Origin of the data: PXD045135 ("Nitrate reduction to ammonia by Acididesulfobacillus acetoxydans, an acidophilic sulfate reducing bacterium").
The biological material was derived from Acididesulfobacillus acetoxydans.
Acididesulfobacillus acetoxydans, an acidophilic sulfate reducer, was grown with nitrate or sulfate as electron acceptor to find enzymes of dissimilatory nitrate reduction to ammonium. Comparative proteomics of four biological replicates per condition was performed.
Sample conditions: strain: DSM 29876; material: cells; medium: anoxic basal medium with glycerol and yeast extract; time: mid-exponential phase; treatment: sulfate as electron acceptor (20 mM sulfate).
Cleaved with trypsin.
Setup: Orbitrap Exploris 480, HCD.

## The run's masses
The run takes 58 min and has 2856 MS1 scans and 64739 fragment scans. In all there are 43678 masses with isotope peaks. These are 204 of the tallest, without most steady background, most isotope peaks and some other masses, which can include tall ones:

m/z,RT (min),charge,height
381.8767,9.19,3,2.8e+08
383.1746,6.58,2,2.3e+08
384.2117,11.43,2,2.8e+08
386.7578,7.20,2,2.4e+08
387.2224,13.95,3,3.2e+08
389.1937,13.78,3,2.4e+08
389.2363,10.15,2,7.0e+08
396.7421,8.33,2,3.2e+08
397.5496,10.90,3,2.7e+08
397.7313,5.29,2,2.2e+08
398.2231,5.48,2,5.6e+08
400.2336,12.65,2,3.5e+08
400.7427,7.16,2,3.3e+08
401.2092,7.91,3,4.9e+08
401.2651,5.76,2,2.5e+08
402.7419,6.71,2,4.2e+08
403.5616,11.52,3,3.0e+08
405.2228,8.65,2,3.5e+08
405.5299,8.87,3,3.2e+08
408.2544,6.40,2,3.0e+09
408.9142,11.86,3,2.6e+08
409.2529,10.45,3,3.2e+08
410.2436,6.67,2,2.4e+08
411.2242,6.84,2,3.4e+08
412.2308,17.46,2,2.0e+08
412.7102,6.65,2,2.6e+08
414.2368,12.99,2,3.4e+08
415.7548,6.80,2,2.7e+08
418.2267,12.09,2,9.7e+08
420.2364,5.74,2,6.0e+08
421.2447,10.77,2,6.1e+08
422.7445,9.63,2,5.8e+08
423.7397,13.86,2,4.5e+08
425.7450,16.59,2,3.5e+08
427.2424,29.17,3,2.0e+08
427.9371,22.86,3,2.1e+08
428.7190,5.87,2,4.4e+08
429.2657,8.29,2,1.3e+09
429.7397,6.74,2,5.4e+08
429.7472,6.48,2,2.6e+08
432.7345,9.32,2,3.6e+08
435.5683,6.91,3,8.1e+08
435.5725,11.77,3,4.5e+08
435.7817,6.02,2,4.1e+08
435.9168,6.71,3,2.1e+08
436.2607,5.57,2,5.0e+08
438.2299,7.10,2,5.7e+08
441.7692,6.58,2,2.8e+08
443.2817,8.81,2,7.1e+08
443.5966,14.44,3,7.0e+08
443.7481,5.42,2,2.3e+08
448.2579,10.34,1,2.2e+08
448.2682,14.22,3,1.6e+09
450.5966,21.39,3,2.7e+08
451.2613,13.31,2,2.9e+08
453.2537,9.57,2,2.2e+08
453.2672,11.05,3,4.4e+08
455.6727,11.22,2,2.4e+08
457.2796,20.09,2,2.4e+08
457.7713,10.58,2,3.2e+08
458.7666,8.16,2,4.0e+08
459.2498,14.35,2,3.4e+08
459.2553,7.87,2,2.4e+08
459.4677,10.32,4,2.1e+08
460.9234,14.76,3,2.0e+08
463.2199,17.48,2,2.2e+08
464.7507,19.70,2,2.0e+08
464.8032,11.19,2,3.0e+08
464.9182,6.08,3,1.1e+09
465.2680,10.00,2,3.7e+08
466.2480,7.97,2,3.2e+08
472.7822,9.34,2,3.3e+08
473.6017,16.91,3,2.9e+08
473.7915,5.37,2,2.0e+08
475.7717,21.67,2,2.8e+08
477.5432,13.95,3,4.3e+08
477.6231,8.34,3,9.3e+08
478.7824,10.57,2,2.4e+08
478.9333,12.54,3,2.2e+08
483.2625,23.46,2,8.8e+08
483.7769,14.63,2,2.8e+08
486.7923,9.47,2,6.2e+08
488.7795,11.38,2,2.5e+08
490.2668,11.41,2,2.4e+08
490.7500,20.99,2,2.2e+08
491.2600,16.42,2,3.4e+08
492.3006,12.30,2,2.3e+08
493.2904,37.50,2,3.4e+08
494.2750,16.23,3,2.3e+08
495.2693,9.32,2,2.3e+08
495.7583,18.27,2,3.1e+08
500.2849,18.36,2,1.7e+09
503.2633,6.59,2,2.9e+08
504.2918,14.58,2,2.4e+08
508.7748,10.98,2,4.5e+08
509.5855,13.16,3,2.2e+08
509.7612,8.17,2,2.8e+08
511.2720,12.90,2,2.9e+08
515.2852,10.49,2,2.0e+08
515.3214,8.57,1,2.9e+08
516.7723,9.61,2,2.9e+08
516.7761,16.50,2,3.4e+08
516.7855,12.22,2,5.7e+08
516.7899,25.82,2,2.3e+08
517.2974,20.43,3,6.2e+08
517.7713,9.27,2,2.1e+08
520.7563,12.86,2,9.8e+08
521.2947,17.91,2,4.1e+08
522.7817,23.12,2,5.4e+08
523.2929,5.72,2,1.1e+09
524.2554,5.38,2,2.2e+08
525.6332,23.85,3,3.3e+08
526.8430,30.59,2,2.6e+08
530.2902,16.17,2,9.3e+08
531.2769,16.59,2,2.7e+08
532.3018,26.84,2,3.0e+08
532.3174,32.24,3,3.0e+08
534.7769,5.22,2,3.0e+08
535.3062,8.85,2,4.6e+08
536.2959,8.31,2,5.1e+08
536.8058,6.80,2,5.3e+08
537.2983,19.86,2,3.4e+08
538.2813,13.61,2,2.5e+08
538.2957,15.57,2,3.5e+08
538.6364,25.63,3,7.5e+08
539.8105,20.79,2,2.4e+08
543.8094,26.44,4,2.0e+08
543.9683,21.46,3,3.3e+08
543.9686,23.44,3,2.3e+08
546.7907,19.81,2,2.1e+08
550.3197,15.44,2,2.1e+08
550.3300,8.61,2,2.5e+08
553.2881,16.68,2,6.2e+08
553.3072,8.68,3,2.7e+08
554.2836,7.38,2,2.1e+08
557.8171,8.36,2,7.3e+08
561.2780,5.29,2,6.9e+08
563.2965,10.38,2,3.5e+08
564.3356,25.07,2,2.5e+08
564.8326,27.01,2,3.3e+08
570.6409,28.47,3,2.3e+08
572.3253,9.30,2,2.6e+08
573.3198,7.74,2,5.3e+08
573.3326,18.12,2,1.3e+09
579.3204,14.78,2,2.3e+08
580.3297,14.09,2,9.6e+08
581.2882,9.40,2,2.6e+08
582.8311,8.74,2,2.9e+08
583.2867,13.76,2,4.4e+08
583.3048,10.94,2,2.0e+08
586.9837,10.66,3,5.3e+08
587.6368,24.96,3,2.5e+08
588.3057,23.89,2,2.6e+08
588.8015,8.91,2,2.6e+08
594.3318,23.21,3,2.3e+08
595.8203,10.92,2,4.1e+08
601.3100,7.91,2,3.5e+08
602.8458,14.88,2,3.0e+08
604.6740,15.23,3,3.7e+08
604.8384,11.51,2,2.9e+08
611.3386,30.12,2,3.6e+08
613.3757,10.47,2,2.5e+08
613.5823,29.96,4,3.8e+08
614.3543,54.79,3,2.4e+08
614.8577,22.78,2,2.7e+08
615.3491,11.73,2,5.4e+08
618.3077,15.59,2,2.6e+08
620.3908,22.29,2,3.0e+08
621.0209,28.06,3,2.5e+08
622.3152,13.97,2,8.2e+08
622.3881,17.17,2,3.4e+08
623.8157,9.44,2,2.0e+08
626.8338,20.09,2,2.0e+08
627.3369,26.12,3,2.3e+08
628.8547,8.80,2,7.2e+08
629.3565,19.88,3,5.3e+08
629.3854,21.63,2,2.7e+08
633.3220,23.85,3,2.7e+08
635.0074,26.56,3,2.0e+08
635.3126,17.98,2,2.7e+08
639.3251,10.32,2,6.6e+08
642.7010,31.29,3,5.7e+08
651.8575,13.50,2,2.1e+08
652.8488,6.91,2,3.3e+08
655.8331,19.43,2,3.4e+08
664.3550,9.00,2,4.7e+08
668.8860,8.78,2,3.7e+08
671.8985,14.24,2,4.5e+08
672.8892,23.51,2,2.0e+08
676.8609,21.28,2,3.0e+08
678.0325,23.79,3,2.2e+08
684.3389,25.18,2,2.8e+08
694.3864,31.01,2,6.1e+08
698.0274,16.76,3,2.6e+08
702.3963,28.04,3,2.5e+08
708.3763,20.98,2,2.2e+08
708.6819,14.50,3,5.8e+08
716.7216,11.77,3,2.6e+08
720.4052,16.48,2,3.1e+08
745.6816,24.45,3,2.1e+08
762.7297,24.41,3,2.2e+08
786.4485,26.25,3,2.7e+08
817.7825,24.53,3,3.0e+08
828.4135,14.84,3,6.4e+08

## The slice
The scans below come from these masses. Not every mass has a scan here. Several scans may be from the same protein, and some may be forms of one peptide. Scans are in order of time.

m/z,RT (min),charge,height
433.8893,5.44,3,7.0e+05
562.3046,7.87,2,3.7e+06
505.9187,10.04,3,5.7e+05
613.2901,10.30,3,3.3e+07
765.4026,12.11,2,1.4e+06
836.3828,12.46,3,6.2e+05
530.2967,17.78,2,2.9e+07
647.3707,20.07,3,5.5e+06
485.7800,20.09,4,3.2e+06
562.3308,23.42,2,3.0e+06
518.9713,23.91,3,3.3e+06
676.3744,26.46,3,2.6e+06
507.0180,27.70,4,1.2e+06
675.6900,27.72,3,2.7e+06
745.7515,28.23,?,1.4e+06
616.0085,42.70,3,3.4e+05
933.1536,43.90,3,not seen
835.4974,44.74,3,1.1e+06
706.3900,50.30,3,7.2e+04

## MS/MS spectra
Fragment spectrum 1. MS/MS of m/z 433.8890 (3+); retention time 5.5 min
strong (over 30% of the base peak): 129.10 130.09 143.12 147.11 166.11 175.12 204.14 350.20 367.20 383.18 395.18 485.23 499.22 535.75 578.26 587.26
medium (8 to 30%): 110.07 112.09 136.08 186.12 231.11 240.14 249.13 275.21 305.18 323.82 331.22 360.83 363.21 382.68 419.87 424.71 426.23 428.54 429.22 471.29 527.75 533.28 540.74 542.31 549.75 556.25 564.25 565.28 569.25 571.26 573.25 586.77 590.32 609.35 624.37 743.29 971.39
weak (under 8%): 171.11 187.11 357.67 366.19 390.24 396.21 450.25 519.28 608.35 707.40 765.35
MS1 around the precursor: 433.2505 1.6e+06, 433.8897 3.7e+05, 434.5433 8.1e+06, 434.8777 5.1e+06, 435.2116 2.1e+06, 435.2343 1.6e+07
Identified fragments: 175.12 (y1), 624.37 (y5), 450.25 (y7^2), 565.28 (y9^2), 171.11 (b2), 527.75 (b9^2), 707.40 (y6-CH4SO), 533.28 (y9-CH4SO^2), 143.12 (a2), 110.07 (imm(H)), 112.09 (imm(R-NH3))
Candidate: AVDDKM(+15.99)HQIAR
Posterior probability: 0.90
Protein: Cell division protein ZapA (DEACI_0609, A0A8S0VVQ7)

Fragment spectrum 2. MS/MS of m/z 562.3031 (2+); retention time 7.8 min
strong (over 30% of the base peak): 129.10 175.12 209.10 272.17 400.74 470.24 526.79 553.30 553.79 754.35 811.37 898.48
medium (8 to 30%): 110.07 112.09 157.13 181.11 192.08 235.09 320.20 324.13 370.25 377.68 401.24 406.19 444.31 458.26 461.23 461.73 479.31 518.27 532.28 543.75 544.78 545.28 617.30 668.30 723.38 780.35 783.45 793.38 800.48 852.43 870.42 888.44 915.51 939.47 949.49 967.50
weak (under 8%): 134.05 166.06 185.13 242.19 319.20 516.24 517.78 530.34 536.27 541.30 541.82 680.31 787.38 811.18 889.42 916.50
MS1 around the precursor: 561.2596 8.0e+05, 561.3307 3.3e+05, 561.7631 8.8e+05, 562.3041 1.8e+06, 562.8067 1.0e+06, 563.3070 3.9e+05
Identified fragments: 175.12 (y1), 444.31 (y3), 800.48 (y6), 400.74 (y6^2), 915.51 (y7), 458.26 (y7^2), 526.79 (y8^2), 209.10 (b2), 324.13 (b3), 680.31 (b6), 793.38 (b7), 949.49 (b8), 783.45 (y6-NH3), 898.48 (y7-NH3), 517.78 (y8-H2O^2), 518.27 (y8-NH3^2), 181.11 (a2), 553.30 (parent-H2O^2), 553.79 (parent-NH3^2), 110.07 (imm(H)), 112.09 (imm(R-NH3))
Candidate: AHDNLELRR
Posterior probability: 0.99
Protein: D-alanine--D-alanine ligase (ddl, A0A8S0VXI6)

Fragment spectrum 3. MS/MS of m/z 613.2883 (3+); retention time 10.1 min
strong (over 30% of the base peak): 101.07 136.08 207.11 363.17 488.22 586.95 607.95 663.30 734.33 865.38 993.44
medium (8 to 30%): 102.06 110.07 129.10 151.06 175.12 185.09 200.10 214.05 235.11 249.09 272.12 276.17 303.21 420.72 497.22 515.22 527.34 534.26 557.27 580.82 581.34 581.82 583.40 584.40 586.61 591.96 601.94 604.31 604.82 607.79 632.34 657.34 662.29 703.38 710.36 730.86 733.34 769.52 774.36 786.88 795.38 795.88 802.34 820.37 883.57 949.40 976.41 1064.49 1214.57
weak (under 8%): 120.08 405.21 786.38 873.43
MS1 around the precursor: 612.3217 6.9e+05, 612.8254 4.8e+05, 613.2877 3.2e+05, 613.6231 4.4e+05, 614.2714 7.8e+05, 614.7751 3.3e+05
Identified fragments: 303.21 (y2), 632.34 (y5), 703.38 (y6), 420.72 (y7^2), 557.27 (y10^2), 607.79 (y11^2), 730.86 (y13^2), 795.38 (y14^2), 249.09 (b2), 129.10 (y1-H2O), 786.38 (y14-H2O^2), 786.88 (y14-NH3^2), 185.09 (b2-CH4SO), 591.96 (parent-CH4SO^3), 102.06 (imm(E)), 110.07 (imm(H)), 120.08 (imm(F)), 795.88 (y14^2 isotope)
Candidate: TM(+15.99)EFVTSGEHADVDRK
Posterior probability: 0.90
Protein: Aerobic-type carbon monoxide dehydrogenase, middle subunit CoxM/CutM-like protein (DEACI_0283, A0A8S0X176)
Probable second peptide in the scan: YAQMAEEETR (2+), giving 175.12 (y1), 235.11 (b2), 276.17 (y2), 363.17 (b3), 405.21 (y3), 534.26 (y4), 663.30 (y5), 734.33 (y6), 865.38 (y7), 993.44 (y8)

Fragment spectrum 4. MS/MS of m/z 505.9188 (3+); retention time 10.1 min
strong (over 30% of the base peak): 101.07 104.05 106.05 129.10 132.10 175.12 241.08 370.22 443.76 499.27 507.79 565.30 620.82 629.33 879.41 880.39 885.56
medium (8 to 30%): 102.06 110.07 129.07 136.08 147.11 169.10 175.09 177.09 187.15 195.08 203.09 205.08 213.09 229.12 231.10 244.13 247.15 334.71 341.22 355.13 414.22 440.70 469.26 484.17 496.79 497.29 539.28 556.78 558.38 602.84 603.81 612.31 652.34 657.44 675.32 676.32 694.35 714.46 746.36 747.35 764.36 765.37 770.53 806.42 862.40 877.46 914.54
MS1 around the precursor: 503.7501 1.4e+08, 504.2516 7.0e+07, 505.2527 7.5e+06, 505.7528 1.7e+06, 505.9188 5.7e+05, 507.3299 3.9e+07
Identified fragments: 175.12 (y1), 334.71 (y5^2), 370.22 (y6^2), 443.76 (y7^2), 507.79 (y8^2), 565.30 (y9^2), 629.33 (y10^2), 499.27 (y8-NH3^2), 556.78 (y9-NH3^2), 620.82 (y10-NH3^2), 241.08 (b2-H2O), 484.17 (b4-H2O), 102.06 (a1), 231.10 (a2), 101.07 (imm(Q)), 110.07 (imm(H))
Candidate: EEQDQFALRSHR
Posterior probability: 0.99
Protein: Acetyl-CoA acetyltransferase (DEACI_1115, A0A8S0WEZ2)

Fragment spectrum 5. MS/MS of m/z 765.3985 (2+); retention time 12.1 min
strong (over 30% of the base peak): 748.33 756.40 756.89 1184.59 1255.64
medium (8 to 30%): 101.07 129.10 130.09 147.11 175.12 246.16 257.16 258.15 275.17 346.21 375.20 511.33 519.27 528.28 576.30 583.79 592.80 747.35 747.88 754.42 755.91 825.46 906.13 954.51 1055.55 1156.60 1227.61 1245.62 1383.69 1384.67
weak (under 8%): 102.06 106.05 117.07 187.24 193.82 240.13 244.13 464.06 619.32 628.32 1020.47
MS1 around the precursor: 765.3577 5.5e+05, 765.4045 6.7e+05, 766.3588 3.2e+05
Identified fragments: 147.11 (y1), 275.17 (y2), 346.21 (y3), 576.30 (y5), 1245.62 (y11), 511.33 (b4), 754.42 (b6), 825.46 (b7), 954.51 (b8), 1055.55 (b9), 528.28 (b9^2), 1184.59 (b10), 592.80 (b10^2), 1255.64 (b11), 628.32 (b11^2), 1383.69 (b12), 129.10 (y1-H2O), 130.09 (y1-NH3), 257.16 (y2-H2O), 258.15 (y2-NH3), 1227.61 (y11-H2O), 519.27 (b9-H2O^2), 583.79 (b10-H2O^2), 619.32 (b11-H2O^2), 101.07 (a1), 1156.60 (a10), 756.40 (parent-H2O^2), 756.89 (parent-NH3^2), 102.06 (imm(E))
Candidate: QRIINEAETEAQK
Posterior probability: 0.90
Protein: Archaeal/vacuolar-type H+-ATPase subunit H (DEACI_0853, A0A8S0W506)

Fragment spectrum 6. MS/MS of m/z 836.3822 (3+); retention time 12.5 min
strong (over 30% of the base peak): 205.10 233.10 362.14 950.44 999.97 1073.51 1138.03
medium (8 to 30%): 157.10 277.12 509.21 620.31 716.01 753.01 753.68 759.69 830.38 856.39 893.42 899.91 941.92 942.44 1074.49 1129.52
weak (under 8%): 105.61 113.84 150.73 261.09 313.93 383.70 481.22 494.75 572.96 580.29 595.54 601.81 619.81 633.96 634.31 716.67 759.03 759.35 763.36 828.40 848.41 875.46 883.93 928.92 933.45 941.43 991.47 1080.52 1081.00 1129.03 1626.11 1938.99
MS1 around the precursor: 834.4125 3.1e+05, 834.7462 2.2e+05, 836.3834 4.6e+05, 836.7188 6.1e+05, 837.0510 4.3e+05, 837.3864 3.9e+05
Identified fragments: 494.75 (y9^2), 601.81 (y11^2), 763.36 (y14^2), 856.39 (y16^2), 899.91 (y17^2), 950.44 (y18^2), 999.97 (y19^2), 1073.51 (y20^2), 1138.03 (y21^2), 233.10 (b2), 362.14 (b3), 509.21 (b4), 941.43 (y18-H2O^2), 941.92 (y18-NH3^2), 1129.03 (y21-H2O^2), 1129.52 (y21-NH3^2), 893.42 (b16-H2O^2), 205.10 (a2), 481.22 (a4), 830.38 (parent-H2O^3), 261.09 (internal ME), 277.12 (internal EF)
Candidate: TMEFVTSGEHADVDRKGGRGNED
Posterior probability: 0.90
Protein: Aerobic-type carbon monoxide dehydrogenase, middle subunit CoxM/CutM-like protein (DEACI_0283, A0A8S0X176)

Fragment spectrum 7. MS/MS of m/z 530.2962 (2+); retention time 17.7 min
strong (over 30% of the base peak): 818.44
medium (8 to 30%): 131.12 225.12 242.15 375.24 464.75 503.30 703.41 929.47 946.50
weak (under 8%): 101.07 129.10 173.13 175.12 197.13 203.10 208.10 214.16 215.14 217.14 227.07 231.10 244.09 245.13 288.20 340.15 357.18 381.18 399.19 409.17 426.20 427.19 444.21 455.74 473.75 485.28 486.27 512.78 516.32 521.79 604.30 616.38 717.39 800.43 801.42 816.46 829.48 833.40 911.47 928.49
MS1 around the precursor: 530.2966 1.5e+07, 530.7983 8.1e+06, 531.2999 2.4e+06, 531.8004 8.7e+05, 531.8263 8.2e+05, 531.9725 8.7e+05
Identified fragments: 175.12 (y1), 288.20 (y2), 375.24 (y3), 503.30 (y4), 616.38 (y5), 703.41 (y6), 818.44 (y7), 946.50 (y8), 473.75 (y8^2), 242.15 (b2), 357.18 (b3), 444.21 (b4), 485.28 (y4-H2O), 486.27 (y4-NH3), 800.43 (y7-H2O), 801.42 (y7-NH3), 928.49 (y8-H2O), 929.47 (y8-NH3), 464.75 (y8-H2O^2), 225.12 (b2-NH3), 340.15 (b3-NH3), 426.20 (b4-H2O), 427.19 (b4-NH3), 214.16 (a2), 521.79 (parent-NH3^2), 244.09 (internal QD), 101.07 (imm(Q))
Candidate: LQDSLQSLR
Posterior probability: 0.99
Protein: Archaeal/vacuolar-type H+-ATPase subunit H (DEACI_0853, A0A8S0W506)

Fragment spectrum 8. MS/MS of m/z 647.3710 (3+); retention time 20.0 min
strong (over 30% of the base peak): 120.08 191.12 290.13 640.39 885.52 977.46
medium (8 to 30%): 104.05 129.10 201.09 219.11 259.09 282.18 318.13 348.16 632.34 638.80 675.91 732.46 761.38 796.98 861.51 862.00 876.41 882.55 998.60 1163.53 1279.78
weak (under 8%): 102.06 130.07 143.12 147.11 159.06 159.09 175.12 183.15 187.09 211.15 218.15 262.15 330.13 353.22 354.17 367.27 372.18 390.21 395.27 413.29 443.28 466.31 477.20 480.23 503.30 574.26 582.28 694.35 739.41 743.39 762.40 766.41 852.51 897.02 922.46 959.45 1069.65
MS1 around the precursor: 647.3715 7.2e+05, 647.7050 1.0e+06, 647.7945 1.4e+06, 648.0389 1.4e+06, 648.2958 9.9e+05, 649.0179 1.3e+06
Identified fragments: 147.11 (y1), 218.15 (y2), 885.52 (y8), 998.60 (y9), 1069.65 (y10), 1279.78 (y12), 640.39 (y12^2), 675.91 (y13^2), 732.46 (y14^2), 796.98 (y15^2), 861.51 (y16^2), 897.02 (y17^2), 219.11 (b2), 348.16 (b3), 477.20 (b4), 129.10 (y1-H2O), 191.12 (a2), 282.18 (internal IAP), 330.13 (internal AEE), 353.22 (internal APLA), 354.17 (internal EEI-H2O), 372.18 (internal EEI), 102.06 (imm(E)), 120.08 (imm(F)), 862.00 (y16^2 isotope)
Candidate: FAEEIAPLAIPQKKGEAK
Posterior probability: 0.99
Protein: Acetyl-CoA acetyltransferase (DEACI_1115, A0A8S0WEZ2)
Probable second peptide in the scan: MWTDEEIQSR (2+), giving 175.12 (y1), 262.15 (y2), 318.13 (b2), 390.21 (y3), 503.30 (y4), 632.34 (y5), 761.38 (y6), 876.41 (y7), 977.46 (y8), 1163.53 (y9)

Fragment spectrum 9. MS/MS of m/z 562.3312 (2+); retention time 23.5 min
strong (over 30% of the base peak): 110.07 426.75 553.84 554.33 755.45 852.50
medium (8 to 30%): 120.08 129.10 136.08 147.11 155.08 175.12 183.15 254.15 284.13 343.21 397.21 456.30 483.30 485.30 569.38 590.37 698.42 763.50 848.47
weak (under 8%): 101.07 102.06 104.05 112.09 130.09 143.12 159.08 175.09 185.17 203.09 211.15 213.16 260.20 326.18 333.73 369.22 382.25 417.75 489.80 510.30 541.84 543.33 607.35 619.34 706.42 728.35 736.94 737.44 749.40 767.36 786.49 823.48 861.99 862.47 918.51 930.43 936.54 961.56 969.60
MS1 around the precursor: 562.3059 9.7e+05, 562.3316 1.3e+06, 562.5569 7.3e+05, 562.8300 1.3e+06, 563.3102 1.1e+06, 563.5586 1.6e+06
Identified fragments: 175.12 (y1), 343.21 (y3), 456.30 (y4), 569.38 (y5), 698.42 (y6), 755.45 (y7), 852.50 (y8), 426.75 (y8^2), 483.30 (y9^2), 159.08 (b2), 369.22 (b4), 326.18 (y3-NH3), 737.44 (y7-H2O), 254.15 (b3-H2O), 155.08 (internal PG), 183.15 (internal LP-CO), 211.15 (internal LP), 284.13 (internal PGE), 397.21 (internal LPGE), 510.30 (internal PGEIL), 607.35 (internal PGEILP), 102.06 (imm(E)), 112.09 (imm(R-NH3))
Candidate: ASLPGEILPAR
Posterior probability: 0.99
Protein: D-alanine--D-alanine ligase (ddl, A0A8S0VXI6)

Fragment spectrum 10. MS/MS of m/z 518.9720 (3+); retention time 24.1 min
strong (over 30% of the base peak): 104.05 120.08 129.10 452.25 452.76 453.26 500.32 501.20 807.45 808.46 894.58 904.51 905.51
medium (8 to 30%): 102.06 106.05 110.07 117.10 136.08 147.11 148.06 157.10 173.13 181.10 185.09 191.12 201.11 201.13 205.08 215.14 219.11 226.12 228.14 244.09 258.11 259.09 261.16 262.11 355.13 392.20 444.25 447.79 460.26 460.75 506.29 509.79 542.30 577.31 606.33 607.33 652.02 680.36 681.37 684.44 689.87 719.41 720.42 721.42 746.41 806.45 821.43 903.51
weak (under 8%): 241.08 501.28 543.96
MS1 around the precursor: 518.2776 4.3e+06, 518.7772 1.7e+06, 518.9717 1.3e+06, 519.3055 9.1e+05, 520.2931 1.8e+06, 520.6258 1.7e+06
Compared with scan 8, this peptide measures about 385.20 Da lighter. Recurring here: scan 8's b2 and y1. Moved by the same mass, divided by the ion's charge: that scan's y8 to 500.32 (y4 here), y10 to 684.44 (y6 here), y12 to 894.58 (y8 here), y12^2 to 447.79 (y8^2 here).
Identified fragments: 147.11 (y1), 500.32 (y4), 684.44 (y6), 894.58 (y8), 447.79 (y8^2), 219.11 (b2), 129.10 (y1-H2O), 201.11 (b2-H2O), 191.12 (a2), 102.06 (imm(E)), 120.08 (imm(F))
Candidate: FAEEIAPLAIPQKK
Posterior probability: 0.90
Protein: Acetyl-CoA acetyltransferase (DEACI_1115, A0A8S0WEZ2)
Probable second peptide in the scan: MPSITLMNK (2+), giving 261.16 (y2), 392.20 (y3), 606.33 (y5), 719.41 (y6), 806.45 (y7), 903.51 (y8)

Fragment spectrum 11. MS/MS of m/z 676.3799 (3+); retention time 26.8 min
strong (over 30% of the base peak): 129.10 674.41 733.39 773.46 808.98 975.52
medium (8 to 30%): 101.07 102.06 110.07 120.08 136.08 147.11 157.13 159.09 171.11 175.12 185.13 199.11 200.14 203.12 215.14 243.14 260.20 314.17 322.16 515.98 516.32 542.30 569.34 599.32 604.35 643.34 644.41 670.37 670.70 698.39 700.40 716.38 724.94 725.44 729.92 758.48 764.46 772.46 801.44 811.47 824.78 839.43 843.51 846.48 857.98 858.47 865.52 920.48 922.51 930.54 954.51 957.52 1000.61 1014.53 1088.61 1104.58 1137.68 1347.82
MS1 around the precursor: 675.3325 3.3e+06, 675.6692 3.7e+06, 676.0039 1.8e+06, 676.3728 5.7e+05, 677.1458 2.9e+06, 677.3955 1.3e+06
Identified fragments: 175.12 (y1), 516.32 (y4), 644.41 (y5), 772.46 (y6), 843.51 (y7), 954.51 (b8), 101.07 (a1), 670.37 (parent-H2O^3), 670.70 (parent-NH3^3), 102.06 (imm(E))
Candidate: QRIINEAETEAQKIVER
Posterior probability: 0.90
Protein: Archaeal/vacuolar-type H+-ATPase subunit H (DEACI_0853, A0A8S0W506)
Probable second peptide in the scan: KIFSQELEIAPTPLHNKGTVLQLK (4+), giving 147.11 (y1), 260.20 (y2), 604.35 (b5), 733.39 (b6), 758.48 (y7), 846.48 (b7), 975.52 (b8), 1000.61 (y9), 1088.61 (b9), 1137.68 (y10), 1347.82 (y12)

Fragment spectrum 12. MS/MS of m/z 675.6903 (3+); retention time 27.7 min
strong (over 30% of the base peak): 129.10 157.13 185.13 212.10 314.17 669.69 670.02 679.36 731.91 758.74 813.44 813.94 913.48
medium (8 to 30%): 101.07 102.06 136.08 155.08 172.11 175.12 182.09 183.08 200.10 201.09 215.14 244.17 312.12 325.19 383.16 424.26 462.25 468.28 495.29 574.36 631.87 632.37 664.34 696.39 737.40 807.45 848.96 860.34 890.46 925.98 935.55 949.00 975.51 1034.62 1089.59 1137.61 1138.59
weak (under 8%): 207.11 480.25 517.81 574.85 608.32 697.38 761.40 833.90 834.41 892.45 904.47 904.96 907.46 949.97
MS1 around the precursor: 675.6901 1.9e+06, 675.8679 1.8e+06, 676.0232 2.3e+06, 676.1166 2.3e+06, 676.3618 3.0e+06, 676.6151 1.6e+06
Identified fragments: 175.12 (y1), 480.25 (y4), 608.32 (y5), 679.36 (y6), 807.45 (y7), 935.55 (y8), 468.28 (y8^2), 1034.62 (y9), 517.81 (y9^2), 574.36 (y10^2), 631.87 (y11^2), 696.39 (y12^2), 731.91 (y13^2), 813.44 (y14^2), 848.96 (y15^2), 913.48 (y16^2), 949.00 (y17^2), 200.10 (b2), 890.46 (b16^2), 925.98 (b17^2), 904.47 (y16-H2O^2), 904.96 (y16-NH3^2), 182.09 (b2-H2O), 183.08 (b2-NH3), 312.12 (b3-NH3), 383.16 (b4-NH3), 860.34 (b8-H2O), 101.07 (a1), 172.11 (a2), 669.69 (parent-H2O^3), 670.02 (parent-NH3^3), 201.09 (internal AE), 102.06 (imm(E)), 136.08 (imm(Y)), 813.94 (y14^2 isotope)
Candidate: QAEAYAEDIVKKAQAYAR
Posterior probability: 0.99
Protein: Archaeal/vacuolar-type H+-ATPase subunit H (DEACI_0853, A0A8S0W506)

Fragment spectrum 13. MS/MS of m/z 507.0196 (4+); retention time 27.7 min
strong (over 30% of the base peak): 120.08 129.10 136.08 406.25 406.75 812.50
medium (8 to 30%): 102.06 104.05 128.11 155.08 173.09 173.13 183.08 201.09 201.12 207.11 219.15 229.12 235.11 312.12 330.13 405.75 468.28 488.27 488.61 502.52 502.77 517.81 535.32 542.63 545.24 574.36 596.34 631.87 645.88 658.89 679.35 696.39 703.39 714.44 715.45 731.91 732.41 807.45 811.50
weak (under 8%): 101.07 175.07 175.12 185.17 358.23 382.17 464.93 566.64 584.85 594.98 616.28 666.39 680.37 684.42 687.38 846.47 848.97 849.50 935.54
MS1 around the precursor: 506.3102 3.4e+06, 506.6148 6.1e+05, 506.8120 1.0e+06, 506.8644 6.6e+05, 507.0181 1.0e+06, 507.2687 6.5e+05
The same neutral mass as scan 12, in a different charge state and at about the same time. Recurring here: scan 12's y7, y8, y8^2, y9^2, y10^2, y11^2, y12^2 and y13^2.
Identified fragments: 175.12 (y1), 679.35 (y6), 807.45 (y7), 935.54 (y8), 468.28 (y8^2), 517.81 (y9^2), 574.36 (y10^2), 631.87 (y11^2), 696.39 (y12^2), 731.91 (y13^2), 488.27 (y13^3), 542.63 (y14^3), 687.38 (y12-H2O^2), 183.08 (b2-NH3), 312.12 (b3-NH3), 382.17 (b4-H2O), 545.24 (b5-H2O), 616.28 (b6-H2O), 101.07 (a1), 502.52 (parent-H2O^4), 502.77 (parent-NH3^4), 102.06 (imm(E)), 136.08 (imm(Y)), 732.41 (y13^2 isotope)
Candidate: QAEAYAEDIVKKAQAYAR
Posterior probability: 0.99
Protein: Archaeal/vacuolar-type H+-ATPase subunit H (DEACI_0853, A0A8S0W506)

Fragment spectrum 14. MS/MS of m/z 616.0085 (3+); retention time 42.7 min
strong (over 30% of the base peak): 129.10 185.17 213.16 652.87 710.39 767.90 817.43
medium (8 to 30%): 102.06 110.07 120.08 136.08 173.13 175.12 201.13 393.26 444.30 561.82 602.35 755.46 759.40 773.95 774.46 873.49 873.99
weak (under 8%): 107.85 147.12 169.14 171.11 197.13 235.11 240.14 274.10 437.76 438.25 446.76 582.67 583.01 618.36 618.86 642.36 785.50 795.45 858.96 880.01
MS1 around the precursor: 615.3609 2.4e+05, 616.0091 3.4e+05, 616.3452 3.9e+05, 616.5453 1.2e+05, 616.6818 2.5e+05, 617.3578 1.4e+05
Identified fragments: 175.12 (y1), 444.30 (y3), 785.50 (y6), 393.26 (y6^2), 602.35 (y10^2), 652.87 (y11^2), 710.39 (y12^2), 767.90 (y13^2), 817.43 (y14^2), 873.99 (y15^2), 213.16 (b2), 759.40 (y13-NH3^2), 185.17 (a2), 274.10 (internal DTG), 120.08 (imm(F))
Candidate: VLVDDTGVFDILDRIR
Posterior probability: 0.99
Protein: Archaeal/vacuolar-type H+-ATPase subunit H (DEACI_0853, A0A8S0W506)

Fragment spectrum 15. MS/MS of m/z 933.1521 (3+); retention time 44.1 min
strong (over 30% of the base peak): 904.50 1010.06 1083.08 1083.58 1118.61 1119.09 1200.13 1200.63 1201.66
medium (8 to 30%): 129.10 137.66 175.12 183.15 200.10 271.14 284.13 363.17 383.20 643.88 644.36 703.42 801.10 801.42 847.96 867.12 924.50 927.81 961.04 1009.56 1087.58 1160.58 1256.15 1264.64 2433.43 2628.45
Identified fragments: 175.12 (y1), 703.42 (y6), 643.88 (y11^2), 847.96 (y15^2), 904.50 (y16^2), 961.04 (y17^2), 1083.08 (y19^2), 1118.61 (y20^2), 1200.13 (y21^2), 200.10 (b3), 271.14 (b4), 1160.58 (b12), 801.42 (y7-NH3), 1083.58 (y19^2 isotope), 1200.63 (y21^2 isotope)
Candidate: AGAAQYADELLGHVDARLQDSLQSLR
Posterior probability: 0.90
Protein: Archaeal/vacuolar-type H+-ATPase subunit H (DEACI_0853, A0A8S0W506)

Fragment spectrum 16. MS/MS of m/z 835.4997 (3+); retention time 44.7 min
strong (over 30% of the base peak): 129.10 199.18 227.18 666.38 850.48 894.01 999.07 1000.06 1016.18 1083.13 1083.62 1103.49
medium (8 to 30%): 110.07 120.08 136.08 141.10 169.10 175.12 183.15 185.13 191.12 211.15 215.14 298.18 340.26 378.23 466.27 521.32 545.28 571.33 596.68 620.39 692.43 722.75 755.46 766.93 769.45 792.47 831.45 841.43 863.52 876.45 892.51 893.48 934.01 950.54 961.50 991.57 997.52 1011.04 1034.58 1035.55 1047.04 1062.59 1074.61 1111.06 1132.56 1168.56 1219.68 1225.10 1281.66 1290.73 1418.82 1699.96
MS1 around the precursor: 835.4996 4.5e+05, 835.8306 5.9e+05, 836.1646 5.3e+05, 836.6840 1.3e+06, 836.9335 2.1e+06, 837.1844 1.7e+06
Identified fragments: 175.12 (y1), 521.32 (y4), 620.39 (y5), 792.47 (y7), 863.52 (y8), 991.57 (y9), 1219.68 (y11), 1290.73 (y12), 1699.96 (y16), 850.48 (y16^2), 894.01 (y17^2), 950.54 (y18^2), 999.07 (y19^2), 1034.58 (y20^2), 1083.13 (y21^2), 227.18 (b2), 340.26 (b3), 1074.61 (y21-NH3^2), 1083.62 (b22-NH3^2), 199.18 (a2), 141.10 (internal PA-CO), 169.10 (internal PA), 183.15 (internal IP-CO), 185.13 (internal AL), 211.15 (internal IP), 298.18 (internal PLS), 466.27 (internal PAPLS), 120.08 (imm(F))
Candidate: LLIPAPLSPALQADLQATAVKAFR
Posterior probability: 0.99
Protein: D-alanine--D-alanine ligase (ddl, A0A8S0VXI6)

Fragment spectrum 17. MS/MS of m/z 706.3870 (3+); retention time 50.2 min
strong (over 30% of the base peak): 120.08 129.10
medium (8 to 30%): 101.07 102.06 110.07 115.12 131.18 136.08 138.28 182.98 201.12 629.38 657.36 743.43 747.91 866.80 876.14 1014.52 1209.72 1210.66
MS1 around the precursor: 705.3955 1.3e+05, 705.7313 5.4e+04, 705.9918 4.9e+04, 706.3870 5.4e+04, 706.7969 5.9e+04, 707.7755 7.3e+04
Identified fragments: none
Candidate: not identified

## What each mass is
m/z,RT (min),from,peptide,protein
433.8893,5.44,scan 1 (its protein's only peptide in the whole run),AVDDKM(+15.99)HQIAR,Cell division protein ZapA (A0A8S0VVQ7) (rests on one peptide)
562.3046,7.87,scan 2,AHDNLELRR,ddl
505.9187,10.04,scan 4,EEQDQFALRSHR,Acetyl-CoA acetyltransferase (A0A8S0WEZ2)
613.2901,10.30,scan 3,TM(+15.99)EFVTSGEHADVDRK,"Aerobic-type carbon monoxide dehydrogenase, middle subunit CoxM/CutM-like protein (A0A8S0X176)"
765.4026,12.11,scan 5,QRIINEAETEAQK,Archaeal/vacuolar-type H+-ATPase subunit H (A0A8S0W506)
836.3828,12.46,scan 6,TMEFVTSGEHADVDRKGGRGNED,"Aerobic-type carbon monoxide dehydrogenase, middle subunit CoxM/CutM-like protein (A0A8S0X176)"
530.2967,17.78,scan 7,LQDSLQSLR,Archaeal/vacuolar-type H+-ATPase subunit H (A0A8S0W506)
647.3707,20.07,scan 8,FAEEIAPLAIPQKKGEAK,Acetyl-CoA acetyltransferase (A0A8S0WEZ2)
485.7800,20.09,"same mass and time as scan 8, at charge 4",FAEEIAPLAIPQKKGEAK,Acetyl-CoA acetyltransferase (A0A8S0WEZ2)
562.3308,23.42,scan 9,ASLPGEILPAR,ddl
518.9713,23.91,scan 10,FAEEIAPLAIPQKK,Acetyl-CoA acetyltransferase (A0A8S0WEZ2)
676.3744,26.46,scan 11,QRIINEAETEAQKIVER,Archaeal/vacuolar-type H+-ATPase subunit H (A0A8S0W506)
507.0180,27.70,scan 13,QAEAYAEDIVKKAQAYAR,Archaeal/vacuolar-type H+-ATPase subunit H (A0A8S0W506)
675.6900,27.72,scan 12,QAEAYAEDIVKKAQAYAR,Archaeal/vacuolar-type H+-ATPase subunit H (A0A8S0W506)
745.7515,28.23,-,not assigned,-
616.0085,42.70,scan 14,VLVDDTGVFDILDRIR,Archaeal/vacuolar-type H+-ATPase subunit H (A0A8S0W506)
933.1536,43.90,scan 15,AGAAQYADELLGHVDARLQDSLQSLR,Archaeal/vacuolar-type H+-ATPase subunit H (A0A8S0W506)
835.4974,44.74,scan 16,LLIPAPLSPALQADLQATAVKAFR,ddl
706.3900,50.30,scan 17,not assigned,-

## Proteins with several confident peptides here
- Scans 2, 9 and 16: 3 peptides of D-alanine--D-alanine ligase (ddl, A0A8S0VXI6). These scans cover residues 207-215, 250-260 and 276-299 of its 373 residues.
- Scans 3 and 6: 2 peptides of Aerobic-type carbon monoxide dehydrogenase, middle subunit CoxM/CutM-like protein (DEACI_0283, A0A8S0X176). These scans cover residues 271-293 of its 293 residues.
- Scans 4, 8 and 10: 3 peptides of Acetyl-CoA acetyltransferase (DEACI_1115, A0A8S0WEZ2). These scans cover residues 173-184 and 195-212 of its 395 residues.
- Scans 5, 7, 11, 12, 13, 14 and 15: 6 peptides of Archaeal/vacuolar-type H+-ATPase subunit H (DEACI_0853, A0A8S0W506). These scans cover residues 30-45, 63-79, 96-113 and 117-142 of its 179 residues.